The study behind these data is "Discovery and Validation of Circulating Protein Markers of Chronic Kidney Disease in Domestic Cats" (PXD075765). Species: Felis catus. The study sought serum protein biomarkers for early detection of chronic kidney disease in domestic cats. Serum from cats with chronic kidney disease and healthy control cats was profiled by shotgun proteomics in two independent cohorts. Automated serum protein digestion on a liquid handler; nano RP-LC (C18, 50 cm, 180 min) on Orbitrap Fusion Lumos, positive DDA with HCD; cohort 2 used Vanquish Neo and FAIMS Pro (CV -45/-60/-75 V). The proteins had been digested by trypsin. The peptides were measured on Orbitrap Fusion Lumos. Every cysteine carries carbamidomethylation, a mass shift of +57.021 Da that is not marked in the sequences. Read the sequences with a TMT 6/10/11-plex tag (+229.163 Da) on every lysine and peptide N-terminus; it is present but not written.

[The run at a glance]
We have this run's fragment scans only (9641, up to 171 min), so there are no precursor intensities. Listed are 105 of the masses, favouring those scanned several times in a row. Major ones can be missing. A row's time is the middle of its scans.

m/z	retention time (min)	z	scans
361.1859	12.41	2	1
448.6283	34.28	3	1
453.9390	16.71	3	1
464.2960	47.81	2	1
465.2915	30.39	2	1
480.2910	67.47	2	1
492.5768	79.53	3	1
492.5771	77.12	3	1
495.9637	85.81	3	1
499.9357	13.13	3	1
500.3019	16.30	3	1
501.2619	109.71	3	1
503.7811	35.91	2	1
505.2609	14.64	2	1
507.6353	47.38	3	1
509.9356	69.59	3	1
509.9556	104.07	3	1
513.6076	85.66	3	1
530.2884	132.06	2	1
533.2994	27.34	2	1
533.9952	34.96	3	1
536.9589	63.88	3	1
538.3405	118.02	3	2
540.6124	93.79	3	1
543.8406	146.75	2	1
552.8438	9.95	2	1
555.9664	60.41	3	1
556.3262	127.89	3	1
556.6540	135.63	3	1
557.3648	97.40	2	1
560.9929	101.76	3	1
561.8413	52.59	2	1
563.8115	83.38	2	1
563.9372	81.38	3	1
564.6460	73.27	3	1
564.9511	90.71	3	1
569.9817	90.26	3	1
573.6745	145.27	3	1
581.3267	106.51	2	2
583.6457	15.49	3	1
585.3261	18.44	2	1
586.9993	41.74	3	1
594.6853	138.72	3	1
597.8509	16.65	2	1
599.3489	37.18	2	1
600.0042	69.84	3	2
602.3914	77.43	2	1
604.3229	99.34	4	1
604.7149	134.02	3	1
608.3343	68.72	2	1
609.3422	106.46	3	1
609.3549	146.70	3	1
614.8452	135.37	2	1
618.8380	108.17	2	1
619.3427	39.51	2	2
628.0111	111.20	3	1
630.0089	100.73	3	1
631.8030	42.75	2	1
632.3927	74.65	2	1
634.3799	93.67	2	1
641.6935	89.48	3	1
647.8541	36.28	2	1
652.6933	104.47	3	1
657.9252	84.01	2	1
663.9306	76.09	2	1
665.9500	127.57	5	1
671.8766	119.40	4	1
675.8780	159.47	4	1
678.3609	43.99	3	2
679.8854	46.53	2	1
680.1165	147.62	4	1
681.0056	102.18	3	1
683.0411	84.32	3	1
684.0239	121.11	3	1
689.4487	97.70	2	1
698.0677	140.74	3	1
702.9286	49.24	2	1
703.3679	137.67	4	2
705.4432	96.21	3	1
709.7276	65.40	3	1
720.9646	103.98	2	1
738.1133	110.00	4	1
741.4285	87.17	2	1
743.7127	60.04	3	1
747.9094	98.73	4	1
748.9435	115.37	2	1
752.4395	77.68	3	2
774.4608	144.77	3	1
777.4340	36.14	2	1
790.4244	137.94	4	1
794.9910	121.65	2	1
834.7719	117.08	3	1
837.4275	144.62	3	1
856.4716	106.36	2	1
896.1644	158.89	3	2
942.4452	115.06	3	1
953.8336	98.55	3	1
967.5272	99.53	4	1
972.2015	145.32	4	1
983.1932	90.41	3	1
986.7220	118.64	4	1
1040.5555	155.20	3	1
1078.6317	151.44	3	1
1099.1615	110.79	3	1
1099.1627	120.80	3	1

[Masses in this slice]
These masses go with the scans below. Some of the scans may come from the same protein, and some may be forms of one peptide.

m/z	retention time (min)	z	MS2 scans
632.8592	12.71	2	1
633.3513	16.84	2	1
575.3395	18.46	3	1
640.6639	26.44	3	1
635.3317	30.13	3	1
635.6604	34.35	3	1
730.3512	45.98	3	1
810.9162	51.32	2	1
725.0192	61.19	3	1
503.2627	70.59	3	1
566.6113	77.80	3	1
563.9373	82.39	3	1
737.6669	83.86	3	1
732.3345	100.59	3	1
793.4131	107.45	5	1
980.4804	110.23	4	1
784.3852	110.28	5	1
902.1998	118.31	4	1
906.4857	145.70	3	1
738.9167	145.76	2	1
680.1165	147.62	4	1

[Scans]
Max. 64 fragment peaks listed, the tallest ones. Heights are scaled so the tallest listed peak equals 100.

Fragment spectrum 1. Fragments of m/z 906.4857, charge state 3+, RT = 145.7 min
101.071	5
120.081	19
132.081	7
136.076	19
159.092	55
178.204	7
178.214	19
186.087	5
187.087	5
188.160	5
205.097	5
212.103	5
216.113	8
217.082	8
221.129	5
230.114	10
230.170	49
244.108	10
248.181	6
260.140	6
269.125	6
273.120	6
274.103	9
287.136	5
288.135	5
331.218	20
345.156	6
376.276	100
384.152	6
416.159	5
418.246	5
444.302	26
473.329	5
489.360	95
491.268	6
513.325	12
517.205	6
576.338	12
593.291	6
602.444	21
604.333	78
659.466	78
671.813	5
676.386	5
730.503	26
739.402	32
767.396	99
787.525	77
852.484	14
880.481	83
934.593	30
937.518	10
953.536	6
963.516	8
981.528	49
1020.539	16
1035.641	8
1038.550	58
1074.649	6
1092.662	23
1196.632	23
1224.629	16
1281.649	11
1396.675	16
Identified fragments:
376.276,y1 +K
489.360,y2 +L
602.444,y3 +L
659.466,y4 +G
730.503,y5 +A
787.525,y6 +G
934.593,y7 +F
1035.641,y8 +T
1092.662,y9 +G
331.218,b1 +T
444.302,b2 +L
604.333,b3 +C
767.396,b4 +Y
880.481,b5 +I
981.528,b6 +T
1038.550,b7 +G
1224.629,b8 +W
1281.649,b9 +G
1396.675,b10 +D
1074.649,y9-H2O
963.516,b6-H2O
1020.539,b7-H2O
576.338,a3
739.402,a4
852.484,a5
953.536,a6
1196.632,a8
186.087,internal QG
205.097,internal FG
212.103,internal TQ-H2O
216.113,internal GW-CO
217.082,internal DT
230.114,internal TQ
244.108,internal GW
269.125,internal TQG-H2O
274.103,internal GDT
287.136,internal TQG
345.156,internal TGW
416.159,internal GWGD
101.071,imm. Q
120.081,imm. F
136.076,imm. Y
159.092,imm. W
230.170,tag ion
Top candidate: TLCYITGWGDTQGTFGAGLLK (firm)
From: Plasminogen (PLG, A0ABI7ZLQ3)

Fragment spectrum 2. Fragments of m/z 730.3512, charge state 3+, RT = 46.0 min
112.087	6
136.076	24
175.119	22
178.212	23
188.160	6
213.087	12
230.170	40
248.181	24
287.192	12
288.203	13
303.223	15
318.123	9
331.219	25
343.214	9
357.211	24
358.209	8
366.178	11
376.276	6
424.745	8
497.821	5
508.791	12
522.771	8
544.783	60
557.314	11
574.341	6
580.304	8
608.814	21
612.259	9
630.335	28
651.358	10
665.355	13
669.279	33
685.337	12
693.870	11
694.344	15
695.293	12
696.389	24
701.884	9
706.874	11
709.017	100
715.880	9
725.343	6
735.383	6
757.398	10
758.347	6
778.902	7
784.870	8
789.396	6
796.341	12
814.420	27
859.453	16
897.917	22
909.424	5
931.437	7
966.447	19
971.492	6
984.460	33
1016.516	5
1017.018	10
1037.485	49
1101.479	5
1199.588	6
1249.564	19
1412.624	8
Identified fragments:
175.119,y1 +R
612.259,y4 +NYC
1101.479,y9
331.219,b1 +T
557.314,b3 +PE
357.211,b4²⁺ +R
544.783,b7²⁺ +YPD
580.304,b8²⁺ +A
608.814,b9²⁺ +G
665.355,b10²⁺ +L
715.880,b11²⁺ +T
789.396,b12²⁺ +M(ox)
318.123,y2-NH3
695.293,y5-CH4SO
796.341,y6-CH4SO
909.424,y7-CH4SO
966.447,y8-CH4SO
1037.485,y9-CH4SO
1249.564,y11-CH4SO
1412.624,y12-CH4SO
696.389,b4-NH3
859.453,b5-NH3
1199.588,b9-NH3
706.874,b11-H2O²⁺
303.223,a1
709.017,p-CH4SO³⁺
758.347,internal PERYPD
112.087,imm. R-NH3
136.076,imm. Y
230.170,tag ion
Top candidate: TPERYPDAGLTM(ox)NYCR (firm)
From: Plasminogen (PLG, A0ABI7ZLQ3)

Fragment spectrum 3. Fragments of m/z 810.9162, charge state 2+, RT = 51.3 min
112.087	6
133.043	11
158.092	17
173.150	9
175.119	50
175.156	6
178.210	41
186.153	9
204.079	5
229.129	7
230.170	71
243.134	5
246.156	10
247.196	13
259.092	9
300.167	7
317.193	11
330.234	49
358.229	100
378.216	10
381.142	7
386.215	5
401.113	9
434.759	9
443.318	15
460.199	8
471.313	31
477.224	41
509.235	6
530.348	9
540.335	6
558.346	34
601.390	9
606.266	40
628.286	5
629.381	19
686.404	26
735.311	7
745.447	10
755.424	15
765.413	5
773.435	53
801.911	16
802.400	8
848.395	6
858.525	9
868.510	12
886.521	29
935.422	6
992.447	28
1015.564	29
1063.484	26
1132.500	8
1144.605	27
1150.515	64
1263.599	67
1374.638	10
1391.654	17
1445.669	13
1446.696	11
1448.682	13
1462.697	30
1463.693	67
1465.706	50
Identified fragments:
175.119,y1 +R
246.156,y2 +A
317.193,y3 +A
477.224,y4 +C
606.266,y5 +E
735.311,y6 +E
848.395,y7 +I
935.422,y8 +S
992.447,y9 +G
1063.484,y10 +A
1150.515,y11 +S
1263.599,y12 +L
358.229,b1 +Q
471.313,b2 +L
558.346,b3 +S
629.381,b4 +A
686.404,b5 +G
773.435,b6 +S
886.521,b7 +I
1015.564,b8 +E
1144.605,b9 +E
158.092,y1-NH3
229.129,y2-NH3
300.167,y3-NH3
460.199,y4-NH3
1132.500,y11-H2O
540.335,b3-H2O
755.424,b6-H2O
868.510,b7-H2O
330.234,a1
443.318,a2
530.348,a3
601.390,a4
858.525,a7
801.911,p-H2O²⁺
802.400,p-NH3²⁺
243.134,internal IE
259.092,internal EE
112.087,imm. R-NH3
133.043,imm. C(cam)
230.170,tag ion
Top candidate: QLSAGSIEECAAR (firm)
From: Plasminogen (PLG, A0ABI7ZLQ3)

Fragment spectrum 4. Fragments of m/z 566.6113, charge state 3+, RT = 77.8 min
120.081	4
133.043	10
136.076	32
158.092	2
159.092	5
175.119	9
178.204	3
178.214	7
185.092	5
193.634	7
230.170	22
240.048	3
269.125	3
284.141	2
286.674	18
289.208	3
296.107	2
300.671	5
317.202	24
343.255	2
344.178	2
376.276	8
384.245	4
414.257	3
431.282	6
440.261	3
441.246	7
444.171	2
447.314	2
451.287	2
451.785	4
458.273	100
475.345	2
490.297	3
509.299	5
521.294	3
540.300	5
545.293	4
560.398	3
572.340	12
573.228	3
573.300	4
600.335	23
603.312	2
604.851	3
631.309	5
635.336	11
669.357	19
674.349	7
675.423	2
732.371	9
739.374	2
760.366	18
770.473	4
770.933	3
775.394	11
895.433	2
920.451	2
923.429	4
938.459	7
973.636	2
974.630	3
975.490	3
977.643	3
Identified fragments:
175.119,y1 +R
458.273,y4 +PSV
573.300,y5 +D
674.349,y6 +T
775.394,y7 +T
938.459,y8 +Y
317.202,b1 +S
414.257,b2 +P
600.335,b3 +W
760.366,b4 +C
923.429,b5 +Y
158.092,y1-NH3
440.261,y4-H2O
441.246,y4-NH3
920.451,y8-H2O
289.208,a1
572.340,a3
732.371,a4
895.433,a5
185.092,internal PS
284.141,internal PW
444.171,internal PWC
133.043,imm. C(cam)
136.076,imm. Y
159.092,imm. W
230.170,tag ion
Top candidate: SPWCYTTDPSVR (firm)
From: Plasminogen (PLG, A0ABI7ZLQ3)

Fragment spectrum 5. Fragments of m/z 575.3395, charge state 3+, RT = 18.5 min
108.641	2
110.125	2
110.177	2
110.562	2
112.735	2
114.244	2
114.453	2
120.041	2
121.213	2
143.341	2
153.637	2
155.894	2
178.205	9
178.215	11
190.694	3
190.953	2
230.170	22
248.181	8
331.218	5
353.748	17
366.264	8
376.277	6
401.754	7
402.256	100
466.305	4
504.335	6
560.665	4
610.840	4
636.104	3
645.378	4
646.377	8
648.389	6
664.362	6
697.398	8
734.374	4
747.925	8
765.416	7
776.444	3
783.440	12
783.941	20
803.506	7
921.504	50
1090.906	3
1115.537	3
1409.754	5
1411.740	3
Identified fragments:
376.277,y1 +K
504.335,y2 +Q
664.362,y3 +C
765.416,y4 +T
921.504,y6 +GV
697.398,y8²⁺ +KN(deam)
331.218,b1 +T
803.506,b3 +KN(deam)
402.256,b3²⁺
610.840,b7²⁺
230.170,tag ion
Top candidate: TKN(deam)GVTCQK (firm)
From: Plasminogen (PLG, A0ABI7ZLQ3)

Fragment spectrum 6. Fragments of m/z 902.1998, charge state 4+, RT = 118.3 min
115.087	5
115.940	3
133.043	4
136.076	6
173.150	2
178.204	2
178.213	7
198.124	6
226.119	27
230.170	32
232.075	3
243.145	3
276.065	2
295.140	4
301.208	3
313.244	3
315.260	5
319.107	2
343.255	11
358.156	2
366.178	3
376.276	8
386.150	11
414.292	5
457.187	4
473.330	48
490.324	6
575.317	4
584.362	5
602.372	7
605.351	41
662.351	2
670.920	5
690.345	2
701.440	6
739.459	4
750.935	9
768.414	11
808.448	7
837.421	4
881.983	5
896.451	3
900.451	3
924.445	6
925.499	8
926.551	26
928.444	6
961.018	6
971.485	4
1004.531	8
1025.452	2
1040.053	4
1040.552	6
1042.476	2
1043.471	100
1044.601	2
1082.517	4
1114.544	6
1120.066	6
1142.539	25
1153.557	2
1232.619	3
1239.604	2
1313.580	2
Identified fragments:
376.276,y1 +K
473.330,y2 +P
602.372,y3 +E
701.440,y4 +V
926.551,y6 +PQ
670.920,y8²⁺ +GK
750.935,y9²⁺ +C
808.448,y10²⁺ +D
881.983,y11²⁺ +F
925.499,y12²⁺ +S
961.018,y13²⁺ +A
1004.531,y14²⁺ +S
1040.053,y15²⁺ +A
1120.066,y16²⁺ +C
1232.619,y18²⁺ +PQ
343.255,b1 +L
490.324,b2 +F
605.351,b3 +D
768.414,b4 +Y
928.444,b5 +C
1043.471,b6 +D
1142.539,b7 +V
1239.604,b8 +P
584.362,y3-H2O
1025.452,b6-H2O
315.260,a1
900.451,a5
1114.544,a7
198.124,internal PQ-CO
226.119,internal PQ
232.075,internal CA
276.065,internal CD
319.107,internal CAS
386.150,internal PQC
457.187,internal PQCA
575.317,internal CGK
690.345,internal DCGK
133.043,imm. C(cam)
136.076,imm. Y
230.170,tag ion
1040.552,y15²⁺ isotope
Top candidate: LFDYCDVPQCASASFDCGKPQVEPK (firm)
From: Plasminogen (PLG, A0ABI7ZLQ3)

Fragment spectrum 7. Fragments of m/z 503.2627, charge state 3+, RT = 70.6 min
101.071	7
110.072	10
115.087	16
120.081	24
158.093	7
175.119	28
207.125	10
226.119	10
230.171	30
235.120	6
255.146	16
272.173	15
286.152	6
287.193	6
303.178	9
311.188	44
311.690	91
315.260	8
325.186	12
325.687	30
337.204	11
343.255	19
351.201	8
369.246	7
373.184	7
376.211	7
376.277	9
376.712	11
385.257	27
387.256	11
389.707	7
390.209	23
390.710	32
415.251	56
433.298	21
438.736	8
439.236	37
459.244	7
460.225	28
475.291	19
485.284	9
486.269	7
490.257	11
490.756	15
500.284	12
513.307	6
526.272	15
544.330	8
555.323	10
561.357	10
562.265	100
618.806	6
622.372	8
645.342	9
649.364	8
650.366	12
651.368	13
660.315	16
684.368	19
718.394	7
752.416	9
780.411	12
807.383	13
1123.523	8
Identified fragments:
175.119,y1 +R
272.173,y2 +P
385.257,y3 +I
500.284,y4 +D
660.315,y5 +C
807.383,y6 +F
351.201,b3²⁺ +RWE
1123.523,b6 +FCD
562.265,b6²⁺
618.806,b7²⁺ +I
158.093,y1-NH3
255.146,y2-NH3
555.323,b2-NH3
684.368,b3-NH3
120.081,imm. F
230.171,tag ion
Top candidate: RWEFCDIPR (firm)
From: Plasminogen (PLG, A0ABI7ZLQ3)

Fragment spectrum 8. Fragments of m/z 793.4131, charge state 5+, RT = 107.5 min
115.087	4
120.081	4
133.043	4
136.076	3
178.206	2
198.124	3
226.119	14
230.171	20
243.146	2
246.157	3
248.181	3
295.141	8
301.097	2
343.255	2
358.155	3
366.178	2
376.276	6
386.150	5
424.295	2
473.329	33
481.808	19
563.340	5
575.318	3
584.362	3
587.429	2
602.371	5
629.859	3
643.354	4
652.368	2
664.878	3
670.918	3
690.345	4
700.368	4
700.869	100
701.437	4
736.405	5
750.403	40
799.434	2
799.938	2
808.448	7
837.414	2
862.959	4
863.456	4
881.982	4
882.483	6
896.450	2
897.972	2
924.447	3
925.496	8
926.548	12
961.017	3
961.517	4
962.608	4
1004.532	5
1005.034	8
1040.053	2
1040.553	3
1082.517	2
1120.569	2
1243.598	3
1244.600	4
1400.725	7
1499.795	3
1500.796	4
Compared with scan 6, this peptide measures about 357.26 Da heavier. Recurring here: that scan's y6, y8²⁺, y10²⁺, y11²⁺, y12²⁺, y13²⁺, y14²⁺ and y15²⁺. Moved by the same mass: scan 6's b3 to 962.608 (b4 here), b6 to 1400.725 (b7 here), b7 to 1499.795 (b8 here).
Identified fragments:
376.276,y1 +K
473.329,y2 +P
602.371,y3 +E
701.437,y4 +V
926.548,y6 +PQ
670.918,y8²⁺ +GK
808.448,y10²⁺ +DC
881.982,y11²⁺ +F
925.496,y12²⁺ +S
961.017,y13²⁺ +A
1004.532,y14²⁺ +S
1040.053,y15²⁺ +A
587.429,b1 +K
424.295,b3²⁺ +LF
962.608,b4 +D
481.808,b4²⁺
563.340,b5²⁺ +Y
643.354,b6²⁺ +C
1400.725,b7 +D
700.869,b7²⁺
1499.795,b8 +V
750.403,b8²⁺
862.959,b10²⁺ +PQ
584.362,y3-H2O
799.938,y10-NH3²⁺
198.124,internal PQ-CO
226.119,internal PQ
386.150,internal PQC
575.318,internal CGK
690.345,internal DCGK
120.081,imm. F
133.043,imm. C(cam)
136.076,imm. Y
230.171,tag ion
863.456,b10²⁺ isotope
882.483,y11²⁺ isotope
961.517,y13²⁺ isotope
1005.034,y14²⁺ isotope
1040.553,y15²⁺ isotope
1500.796,b8 isotope
Top candidate: KLFDYCDVPQCASASFDCGKPQVEPK (firm)
From: Plasminogen (PLG, A0ABI7ZLQ3)

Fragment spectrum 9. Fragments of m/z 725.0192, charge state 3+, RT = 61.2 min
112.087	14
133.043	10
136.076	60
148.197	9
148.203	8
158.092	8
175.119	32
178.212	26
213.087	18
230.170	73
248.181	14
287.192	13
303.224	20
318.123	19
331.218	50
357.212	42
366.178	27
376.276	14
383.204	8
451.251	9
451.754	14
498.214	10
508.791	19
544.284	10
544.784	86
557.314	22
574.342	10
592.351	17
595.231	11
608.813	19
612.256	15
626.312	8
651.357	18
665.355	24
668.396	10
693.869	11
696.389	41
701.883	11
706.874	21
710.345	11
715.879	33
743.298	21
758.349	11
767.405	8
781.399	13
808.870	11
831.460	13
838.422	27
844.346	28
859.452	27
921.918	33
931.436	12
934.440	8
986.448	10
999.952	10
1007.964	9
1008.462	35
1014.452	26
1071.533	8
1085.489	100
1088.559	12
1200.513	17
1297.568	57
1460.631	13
Compared with scan 2, the neutral mass is about 16.00 Da lighter. The peaks in common include that scan's b3, b4²⁺, b7²⁺, b9²⁺, b10²⁺, b11²⁺, y1 and y4. Shifted by that mass, divided by the ion's charge: scan 2's b12²⁺ to 781.399, y9 to 1085.489.
Identified fragments:
175.119,y1 +R
498.214,y3 +YC
612.256,y4 +N
743.298,y5 +M
844.346,y6 +T
1014.452,y8 +GL
1085.489,y9 +A
1200.513,y10 +D
1297.568,y11 +P
1460.631,y12 +Y
808.870,y13²⁺ +R
921.918,y15²⁺ +PE
331.218,b1 +T
557.314,b3 +PE
357.212,b4²⁺ +R
1088.559,b7 +YPD
544.784,b7²⁺
608.813,b9²⁺ +AG
665.355,b10²⁺ +L
715.879,b11²⁺ +T
781.399,b12²⁺ +M
838.422,b13²⁺ +N
158.092,y1-NH3
318.123,y2-NH3
595.231,y4-NH3
696.389,b4-NH3
859.452,b5-NH3
1071.533,b7-NH3
706.874,b11-H2O²⁺
303.224,a1
213.087,internal PD
383.204,internal PER
758.349,internal PERYPD
112.087,imm. R-NH3
133.043,imm. C(cam)
136.076,imm. Y
230.170,tag ion
Top candidate: TPERYPDAGLTMNYCR (firm)
From: Plasminogen (PLG, A0ABI7ZLQ3)

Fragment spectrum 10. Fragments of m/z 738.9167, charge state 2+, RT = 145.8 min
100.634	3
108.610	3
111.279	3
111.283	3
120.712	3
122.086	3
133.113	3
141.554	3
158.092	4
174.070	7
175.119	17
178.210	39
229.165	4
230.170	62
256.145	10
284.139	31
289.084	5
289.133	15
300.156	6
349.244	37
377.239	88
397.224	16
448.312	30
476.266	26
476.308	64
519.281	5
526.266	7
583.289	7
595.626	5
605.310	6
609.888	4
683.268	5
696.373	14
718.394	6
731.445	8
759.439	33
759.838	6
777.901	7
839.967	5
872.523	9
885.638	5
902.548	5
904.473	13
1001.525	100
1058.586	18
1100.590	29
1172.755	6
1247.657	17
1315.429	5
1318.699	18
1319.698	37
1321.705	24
Identified fragments:
175.119,y1 +R
476.266,y4 +GIM
605.310,y5 +E
718.394,y6 +I
904.473,y7 +W
1001.525,y8 +P
1100.590,y9 +V
377.239,b1 +F
476.308,b2 +V
759.439,b4 +PW
872.523,b5 +I
1058.586,b7 +EG
158.092,y1-NH3
289.133,y2-NH3
349.244,a1
448.312,a2
731.445,a4
256.145,internal PW-CO
284.139,internal PW
300.156,internal IEG
397.224,internal PWI
526.266,internal PWIE
583.289,internal PWIEG
696.373,internal PWIEGI
230.170,tag ion
Top candidate: FVPWIEGIMR (firm)
From: Plasminogen (PLG, A0ABI7ZLQ3)

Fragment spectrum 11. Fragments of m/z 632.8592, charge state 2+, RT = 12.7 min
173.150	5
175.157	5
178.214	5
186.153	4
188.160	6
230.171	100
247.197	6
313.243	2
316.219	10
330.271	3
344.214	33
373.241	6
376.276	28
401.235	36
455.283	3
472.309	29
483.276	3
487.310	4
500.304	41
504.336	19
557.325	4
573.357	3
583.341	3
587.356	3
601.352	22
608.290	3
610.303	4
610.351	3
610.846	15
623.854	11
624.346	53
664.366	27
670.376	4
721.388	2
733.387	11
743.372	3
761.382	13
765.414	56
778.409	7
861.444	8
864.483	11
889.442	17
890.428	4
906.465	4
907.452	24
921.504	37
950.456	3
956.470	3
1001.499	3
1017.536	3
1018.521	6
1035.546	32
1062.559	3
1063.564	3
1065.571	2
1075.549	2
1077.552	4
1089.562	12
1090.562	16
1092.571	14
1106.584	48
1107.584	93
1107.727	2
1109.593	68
Relative to scan 5, the neutral mass is about 459.29 Da lighter. Recurring here: that scan's y1, y2, y3, y4 and y6. Shifted by that mass: scan 5's b3 to 344.214 (b1 here).
Identified fragments:
376.276,y1 +K
504.336,y2 +Q
664.366,y3 +C
765.414,y4 +T
864.483,y5 +V
921.504,y6 +G
344.214,b1 +N
401.235,b2 +G
500.304,b3 +V
601.352,b4 +T
761.382,b5 +C
889.442,b6 +Q
487.310,y2-NH3
483.276,b3-NH3
583.341,b4-H2O
743.372,b5-H2O
316.219,a1
373.241,a2
472.309,a3
573.357,a4
733.387,a5
861.444,a6
623.854,p-H2O²⁺
624.346,p-NH3²⁺
230.171,tag ion
Top candidate: NGVTCQK (firm)
From: Plasminogen (PLG, A0ABI7ZLQ3)

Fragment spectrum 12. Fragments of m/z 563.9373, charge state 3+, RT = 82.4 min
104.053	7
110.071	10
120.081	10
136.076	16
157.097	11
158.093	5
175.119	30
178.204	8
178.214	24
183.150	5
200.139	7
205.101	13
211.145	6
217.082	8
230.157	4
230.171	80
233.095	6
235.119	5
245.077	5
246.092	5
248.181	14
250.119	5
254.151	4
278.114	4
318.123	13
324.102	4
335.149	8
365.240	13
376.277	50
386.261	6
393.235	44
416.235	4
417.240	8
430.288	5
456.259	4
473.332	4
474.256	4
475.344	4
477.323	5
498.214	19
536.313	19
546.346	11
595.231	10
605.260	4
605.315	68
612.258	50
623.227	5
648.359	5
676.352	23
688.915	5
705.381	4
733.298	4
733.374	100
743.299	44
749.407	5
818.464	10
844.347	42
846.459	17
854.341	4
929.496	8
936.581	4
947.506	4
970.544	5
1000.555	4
Compared with scan 9, the neutral mass is about 483.25 Da lighter. Recurring here: scan 9's y1, y3, y4, y5 and y6. Moved by the same mass: scan 9's b7 to 605.315 (b3 here).
Identified fragments:
175.119,y1 +R
335.149,y2 +C
498.214,y3 +Y
612.258,y4 +N
743.299,y5 +M
844.347,y6 +T
393.235,b1 +Y
605.315,b3 +PD
676.352,b4 +A
733.374,b5 +G
846.459,b6 +L
947.506,b7 +T
158.093,y1-NH3
318.123,y2-NH3
595.231,y4-NH3
929.496,b7-H2O
365.240,a1
648.359,a4
705.381,a5
818.464,a6
205.101,internal TM-CO
233.095,internal TM
246.092,internal MN
250.119,internal NY-CO
278.114,internal NY
324.102,internal YC
104.053,imm. M
136.076,imm. Y
230.171,tag ion
Top candidate: YPDAGLTMNYCR (firm)
From: Plasminogen (PLG, A0ABI7ZLQ3)

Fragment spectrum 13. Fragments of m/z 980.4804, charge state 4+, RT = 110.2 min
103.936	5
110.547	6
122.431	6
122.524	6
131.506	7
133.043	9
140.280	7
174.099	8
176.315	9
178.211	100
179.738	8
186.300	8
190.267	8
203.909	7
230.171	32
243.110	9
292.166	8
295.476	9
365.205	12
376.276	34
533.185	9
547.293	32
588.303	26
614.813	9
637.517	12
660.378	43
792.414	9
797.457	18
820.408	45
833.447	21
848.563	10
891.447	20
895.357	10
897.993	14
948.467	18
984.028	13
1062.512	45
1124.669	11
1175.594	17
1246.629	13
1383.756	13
Identified fragments:
376.276,y1 +K
848.563,y3 +KD
1124.669,y5 +FE
797.457,y9²⁺
897.993,y12²⁺ +SGG
984.028,y14²⁺ +GD
547.293,b3 +STE
660.378,b4 +L
820.408,b5 +C
891.447,b6 +A
948.467,b7 +G
1062.512,b8 +N
1175.594,b9 +L
1246.629,b10 +A
792.414,a5
243.110,internal AGN
133.043,imm. C(cam)
230.171,tag ion
Top candidate: STELCAGNLAGGTDSCQGDSGGPLVCFEKDK via the M+1 peak (firm)
From: Plasminogen (PLG, A0ABI7ZLQ3)

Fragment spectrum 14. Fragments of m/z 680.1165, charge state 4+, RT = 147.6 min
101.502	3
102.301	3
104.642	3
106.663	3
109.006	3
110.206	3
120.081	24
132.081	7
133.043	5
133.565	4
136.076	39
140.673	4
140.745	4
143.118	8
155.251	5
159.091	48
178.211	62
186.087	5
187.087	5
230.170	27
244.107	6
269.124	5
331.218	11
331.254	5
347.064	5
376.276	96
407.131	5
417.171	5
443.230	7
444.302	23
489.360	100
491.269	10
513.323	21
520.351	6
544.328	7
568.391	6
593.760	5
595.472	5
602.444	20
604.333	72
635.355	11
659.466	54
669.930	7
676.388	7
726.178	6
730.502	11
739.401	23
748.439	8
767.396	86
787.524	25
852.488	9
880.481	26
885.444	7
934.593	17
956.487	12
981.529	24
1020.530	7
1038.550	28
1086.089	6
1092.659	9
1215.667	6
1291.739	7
Same neutral mass as scan 1, at another charge, but 2 min later. Shared peaks include that scan's y1, y2, y3, y4, y5, y6, y7 and y9.
Identified fragments:
376.276,y1 +K
489.360,y2 +L
602.444,y3 +L
659.466,y4 +G
730.502,y5 +A
787.524,y6 +G
934.593,y7 +F
1092.659,y9 +GT
331.218,b1 +T
444.302,b2 +L
604.333,b3 +C
767.396,b4 +Y
880.481,b5 +I
981.529,b6 +T
1038.550,b7 +G
1020.530,b7-H2O
739.401,a4
852.488,a5
186.087,internal QG
244.107,internal GW
120.081,imm. F
133.043,imm. C(cam)
136.076,imm. Y
159.091,imm. W
230.170,tag ion
Top candidate: TLCYITGWGDTQGTFGAGLLK (firm)
From: Plasminogen (PLG, A0ABI7ZLQ3)

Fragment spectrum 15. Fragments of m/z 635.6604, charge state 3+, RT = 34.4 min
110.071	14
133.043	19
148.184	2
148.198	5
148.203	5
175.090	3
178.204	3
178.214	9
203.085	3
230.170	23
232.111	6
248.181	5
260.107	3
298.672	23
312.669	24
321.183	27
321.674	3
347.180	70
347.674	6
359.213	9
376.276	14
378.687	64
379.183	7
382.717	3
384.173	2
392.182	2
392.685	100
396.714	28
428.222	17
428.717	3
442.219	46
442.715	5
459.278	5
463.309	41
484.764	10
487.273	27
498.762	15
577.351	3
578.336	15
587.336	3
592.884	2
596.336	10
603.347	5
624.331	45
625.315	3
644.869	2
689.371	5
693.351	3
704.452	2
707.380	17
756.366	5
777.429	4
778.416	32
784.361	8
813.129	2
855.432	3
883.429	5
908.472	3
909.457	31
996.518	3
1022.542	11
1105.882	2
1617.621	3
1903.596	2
Identified fragments:
376.276,y1 +K
463.309,y2 +S
578.336,y3 +N(deam)
707.380,y4 +E
778.416,y5 +A
909.457,y6 +M
1022.542,y7 +I
359.213,b1 +E
487.273,b2 +Q
624.331,b3 +H
312.669,b3²⁺
784.361,b4 +C
392.685,b4²⁺
883.429,b5 +V
442.219,b5²⁺
996.518,b6 +I
498.762,b6²⁺
689.371,y4-H2O
384.173,b4-NH3²⁺
459.278,a2
596.336,a3
756.366,a4
855.432,a5
175.090,internal MA-CO
203.085,internal MA
232.111,internal CV-CO
260.107,internal CV
110.071,imm. H
133.043,imm. C(cam)
230.170,tag ion
Top candidate: EQHCVIMAEN(deam)SK (firm)
From: Plasminogen (PLG, A0ABI7ZLQ3)

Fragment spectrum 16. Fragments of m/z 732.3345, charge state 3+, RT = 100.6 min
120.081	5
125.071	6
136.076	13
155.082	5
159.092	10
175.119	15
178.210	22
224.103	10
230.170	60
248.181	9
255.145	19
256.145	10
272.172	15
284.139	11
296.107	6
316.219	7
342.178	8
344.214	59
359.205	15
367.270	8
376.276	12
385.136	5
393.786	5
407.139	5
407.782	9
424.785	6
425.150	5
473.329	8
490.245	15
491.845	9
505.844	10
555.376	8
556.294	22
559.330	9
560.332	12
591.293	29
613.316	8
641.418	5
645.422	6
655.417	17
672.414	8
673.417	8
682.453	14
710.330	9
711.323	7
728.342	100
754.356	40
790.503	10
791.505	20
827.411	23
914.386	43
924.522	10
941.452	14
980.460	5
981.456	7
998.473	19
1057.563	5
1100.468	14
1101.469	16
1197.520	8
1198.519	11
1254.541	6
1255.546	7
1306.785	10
Identified fragments:
175.119,y1 +R
272.172,y2 +P
359.205,y3 +S
490.245,y4 +M
591.293,y5 +T
754.356,y6 +Y
914.386,y7 +C
1100.468,y8 +W
1197.520,y9 +P
1254.541,y10 +G
344.214,b1 +N
556.294,b3 +PD
613.316,b4 +G
728.342,b5 +D
827.411,b6 +V
941.452,b7 +N
998.473,b8 +G
255.145,y2-NH3
342.178,y3-NH3
710.330,b5-H2O
980.460,b8-H2O
981.456,b8-NH3
316.219,a1
155.082,internal GP
256.145,internal PW-CO
284.139,internal PW
385.136,internal PDGD
407.139,internal CYT-H2O
425.150,internal CYT
136.076,imm. Y
159.092,imm. W
230.170,tag ion
1101.469,y8 isotope
1198.519,y9 isotope
1255.546,y10 isotope
Top candidate: NPDGDVNGPWCYTMSPR (firm)
From: Plasminogen (PLG, A0ABI7ZLQ3)

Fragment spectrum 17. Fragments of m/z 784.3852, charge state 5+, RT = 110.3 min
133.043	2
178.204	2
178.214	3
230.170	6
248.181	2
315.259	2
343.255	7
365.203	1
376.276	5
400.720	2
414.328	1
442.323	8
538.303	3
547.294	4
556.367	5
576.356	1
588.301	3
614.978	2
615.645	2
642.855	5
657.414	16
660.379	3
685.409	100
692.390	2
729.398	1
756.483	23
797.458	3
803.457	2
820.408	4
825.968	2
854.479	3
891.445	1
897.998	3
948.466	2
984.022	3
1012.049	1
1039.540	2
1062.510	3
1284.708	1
Identified fragments:
376.276,y1 +K
1284.708,y6
642.855,y6²⁺
692.390,y7²⁺ +V
797.458,y9²⁺ +PL
825.968,y10²⁺ +G
854.479,y11²⁺ +G
897.998,y12²⁺ +S
984.022,y14²⁺ +GD
547.294,b3 +STE
660.379,b4 +L
820.408,b5 +C
891.445,b6 +A
948.466,b7 +G
1062.510,b8 +N
1039.540,y15-NH3²⁺
133.043,imm. C(cam)
230.170,tag ion
Top candidate: STELCAGNLAGGTDSCQGDSGGPLVCFEKDK (good)
From: Plasminogen (PLG, A0ABI7ZLQ3)

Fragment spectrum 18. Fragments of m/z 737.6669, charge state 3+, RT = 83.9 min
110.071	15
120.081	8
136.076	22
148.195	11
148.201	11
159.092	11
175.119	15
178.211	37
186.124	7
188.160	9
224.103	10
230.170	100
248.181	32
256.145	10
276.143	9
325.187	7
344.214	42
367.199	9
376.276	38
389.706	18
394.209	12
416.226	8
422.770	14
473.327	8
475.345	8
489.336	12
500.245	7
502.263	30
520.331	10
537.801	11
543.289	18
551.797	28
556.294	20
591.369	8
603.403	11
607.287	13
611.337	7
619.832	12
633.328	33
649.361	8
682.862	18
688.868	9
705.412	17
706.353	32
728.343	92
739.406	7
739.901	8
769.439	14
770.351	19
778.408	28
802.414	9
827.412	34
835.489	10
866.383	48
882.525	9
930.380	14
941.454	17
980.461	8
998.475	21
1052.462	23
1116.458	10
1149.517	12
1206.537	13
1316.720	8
Compared with scan 16, this peptide measures about 16.00 Da heavier. Recurring here: scan 16's b1, b3, b5, b6, b7, b8 and y1. Shifted by that mass: that scan's y5 to 607.287, y6 to 770.351, y7 to 930.380, y8 to 1116.458.
Identified fragments:
175.119,y1 +R
607.287,y5
770.351,y6 +Y
930.380,y7 +C
1116.458,y8 +W
344.214,b1 +N
556.294,b3 +PD
728.343,b5 +GD
827.412,b6 +V
941.454,b7 +N
998.475,b8 +G
543.289,y5-CH4SO
706.353,y6-CH4SO
866.383,y7-CH4SO
1052.462,y8-CH4SO
1149.517,y9-CH4SO
1206.537,y10-CH4SO
980.461,b8-H2O
136.076,imm. Y
159.092,imm. W
230.170,tag ion
Top candidate: NPDGDVNGPWCYTM(ox)SPR (firm)
From: Plasminogen (PLG, A0ABI7ZLQ3)

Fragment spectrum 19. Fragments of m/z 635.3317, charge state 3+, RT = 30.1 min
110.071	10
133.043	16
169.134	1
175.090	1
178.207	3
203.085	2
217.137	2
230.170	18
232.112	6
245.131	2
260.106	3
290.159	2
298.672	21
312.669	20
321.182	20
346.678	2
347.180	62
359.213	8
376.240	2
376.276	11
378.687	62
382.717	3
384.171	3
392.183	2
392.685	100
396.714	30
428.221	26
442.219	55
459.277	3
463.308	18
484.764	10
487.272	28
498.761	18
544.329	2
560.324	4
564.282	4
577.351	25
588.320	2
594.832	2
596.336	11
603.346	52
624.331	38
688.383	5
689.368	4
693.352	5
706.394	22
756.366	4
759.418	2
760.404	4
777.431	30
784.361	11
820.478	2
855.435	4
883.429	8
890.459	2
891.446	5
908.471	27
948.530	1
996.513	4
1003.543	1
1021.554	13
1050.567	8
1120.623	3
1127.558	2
Against scan 15, the neutral mass is about 0.99 Da lighter. The peaks in common include scan 15's b4, b4²⁺, b5, b5²⁺, b6, b6²⁺, y1 and y2. Moved by the same mass: that scan's y3 to 577.351, y4 to 706.394, y5 to 777.431, y6 to 908.471, y7 to 1021.554.
Identified fragments:
376.276,y1 +K
463.308,y2 +S
577.351,y3 +N
706.394,y4 +E
777.431,y5 +A
908.471,y6 +M
1021.554,y7 +I
1120.623,y8 +V
359.213,b1 +E
487.272,b2 +Q
624.331,b3 +H
312.669,b3²⁺
784.361,b4 +C
392.685,b4²⁺
883.429,b5 +V
442.219,b5²⁺
996.513,b6 +I
498.761,b6²⁺
1127.558,b7 +M
564.282,b7²⁺
560.324,y3-NH3
688.383,y4-H2O
689.368,y4-NH3
759.418,y5-H2O
760.404,y5-NH3
890.459,y6-H2O
891.446,y6-NH3
1003.543,y7-H2O
384.171,b4-NH3²⁺
459.277,a2
596.336,a3
756.366,a4
855.435,a5
175.090,internal MA-CO
203.085,internal MA
217.137,internal IM-CO
232.112,internal CV-CO
245.131,internal IM
260.106,internal CV
110.071,imm. H
133.043,imm. C(cam)
230.170,tag ion
Top candidate: EQHCVIMAENSK (firm)
From: Plasminogen (PLG, A0ABI7ZLQ3)

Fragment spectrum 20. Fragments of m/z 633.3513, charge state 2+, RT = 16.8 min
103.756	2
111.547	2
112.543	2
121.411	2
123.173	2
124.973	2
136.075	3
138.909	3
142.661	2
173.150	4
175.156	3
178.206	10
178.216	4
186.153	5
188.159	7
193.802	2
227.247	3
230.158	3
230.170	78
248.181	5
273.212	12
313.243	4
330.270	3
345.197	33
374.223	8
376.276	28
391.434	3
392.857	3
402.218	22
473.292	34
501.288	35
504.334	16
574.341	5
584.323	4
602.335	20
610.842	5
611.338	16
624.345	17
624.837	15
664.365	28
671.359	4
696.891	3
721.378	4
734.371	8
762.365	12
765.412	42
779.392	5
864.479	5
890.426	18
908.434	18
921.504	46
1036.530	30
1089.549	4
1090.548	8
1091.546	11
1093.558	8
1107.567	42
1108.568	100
Compared with scan 11, the neutral mass is about 0.98 Da heavier. Shared peaks include that scan's y1, y2, y3, y4, y5 and y6. Moved by the same mass: scan 11's b1 to 345.197, b2 to 402.218, b3 to 501.288, b4 to 602.335, b5 to 762.365.
Identified fragments:
376.276,y1 +K
504.334,y2 +Q
664.365,y3 +C
765.412,y4 +T
864.479,y5 +V
921.504,y6 +G
345.197,b1 +N(deam)
402.218,b2 +G
501.288,b3 +V
602.335,b4 +T
762.365,b5 +C
890.426,b6 +Q
584.323,b4-H2O
374.223,a2
473.292,a3
574.341,a4
734.371,a5
624.345,p-H2O²⁺
624.837,p-NH3²⁺
230.170,tag ion
Top candidate: N(deam)GVTCQK (firm)
From: Plasminogen (PLG, A0ABI7ZLQ3)

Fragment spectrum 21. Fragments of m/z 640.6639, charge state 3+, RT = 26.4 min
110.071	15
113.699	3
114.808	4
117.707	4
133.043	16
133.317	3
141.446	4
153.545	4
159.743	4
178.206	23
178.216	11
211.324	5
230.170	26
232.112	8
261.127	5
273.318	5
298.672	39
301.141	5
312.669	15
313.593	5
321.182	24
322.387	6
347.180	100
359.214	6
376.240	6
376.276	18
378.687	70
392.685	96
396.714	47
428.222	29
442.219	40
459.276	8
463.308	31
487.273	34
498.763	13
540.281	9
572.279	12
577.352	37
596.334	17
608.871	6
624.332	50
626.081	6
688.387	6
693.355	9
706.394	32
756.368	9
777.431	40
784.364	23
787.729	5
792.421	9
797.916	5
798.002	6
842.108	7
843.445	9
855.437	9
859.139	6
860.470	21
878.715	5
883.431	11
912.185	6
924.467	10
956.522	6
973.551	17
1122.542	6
Against scan 19, this peptide measures about 16.00 Da heavier. Shared peaks include scan 19's b5, b5²⁺, b6²⁺, y1, y2, y3, y4 and y5. Moved by the same mass, divided by the ion's charge: that scan's b7²⁺ to 572.279, y6 to 924.467.
Identified fragments:
376.276,y1 +K
463.308,y2 +S
577.352,y3 +N
706.394,y4 +E
777.431,y5 +A
924.467,y6 +M(ox)
359.214,b1 +E
487.273,b2 +Q
624.332,b3 +H
312.669,b3²⁺
784.364,b4 +C
392.685,b4²⁺
883.431,b5 +V
442.219,b5²⁺
498.763,b6²⁺ +I
572.279,b7²⁺ +M(ox)
688.387,y4-H2O
860.470,y6-CH4SO
973.551,y7-CH4SO
459.276,a2
596.334,a3
756.368,a4
855.437,a5
261.127,internal IM(ox)
110.071,imm. H
133.043,imm. C(cam)
230.170,tag ion
Top candidate: EQHCVIM(ox)AENSK (firm)
From: Plasminogen (PLG, A0ABI7ZLQ3)

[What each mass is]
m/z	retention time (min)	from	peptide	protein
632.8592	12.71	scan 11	NGVTCQK	PLG
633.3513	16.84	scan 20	N(deam)GVTCQK	PLG
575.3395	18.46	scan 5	TKN(deam)GVTCQK	PLG
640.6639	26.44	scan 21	EQHCVIM(ox)AENSK	PLG
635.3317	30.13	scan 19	EQHCVIMAENSK	PLG
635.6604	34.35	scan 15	EQHCVIMAEN(deam)SK	PLG
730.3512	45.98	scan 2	TPERYPDAGLTM(ox)NYCR	PLG
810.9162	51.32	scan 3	QLSAGSIEECAAR	PLG
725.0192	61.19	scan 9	TPERYPDAGLTMNYCR	PLG
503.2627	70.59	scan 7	RWEFCDIPR	PLG
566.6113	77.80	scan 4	SPWCYTTDPSVR	PLG
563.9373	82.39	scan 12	YPDAGLTMNYCR	PLG
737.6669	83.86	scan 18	NPDGDVNGPWCYTM(ox)SPR	PLG
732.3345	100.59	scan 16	NPDGDVNGPWCYTMSPR	PLG
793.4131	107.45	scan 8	KLFDYCDVPQCASASFDCGKPQVEPK	PLG
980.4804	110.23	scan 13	STELCAGNLAGGTDSCQGDSGGPLVCFEKDK via the M+1 peak	PLG
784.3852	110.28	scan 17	STELCAGNLAGGTDSCQGDSGGPLVCFEKDK	PLG
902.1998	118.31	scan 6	LFDYCDVPQCASASFDCGKPQVEPK	PLG
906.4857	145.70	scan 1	TLCYITGWGDTQGTFGAGLLK	PLG
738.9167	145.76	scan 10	FVPWIEGIMR	PLG
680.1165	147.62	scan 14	TLCYITGWGDTQGTFGAGLLK	PLG

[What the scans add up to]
- Scans 1, 2, 3, 4, 5, 6, 7, 8, 9, 10, 11, 12, 13, 14, 15, 16, 17, 18, 19, 20 and 21: 14 peptides of Plasminogen (PLG, A0ABI7ZLQ3). These scans cover residues 40-52, 70-81, 118-126, 253-261, 414-429, 436-447, 535-577, 699-719, 743-773 and 801-810 of its 812 residues.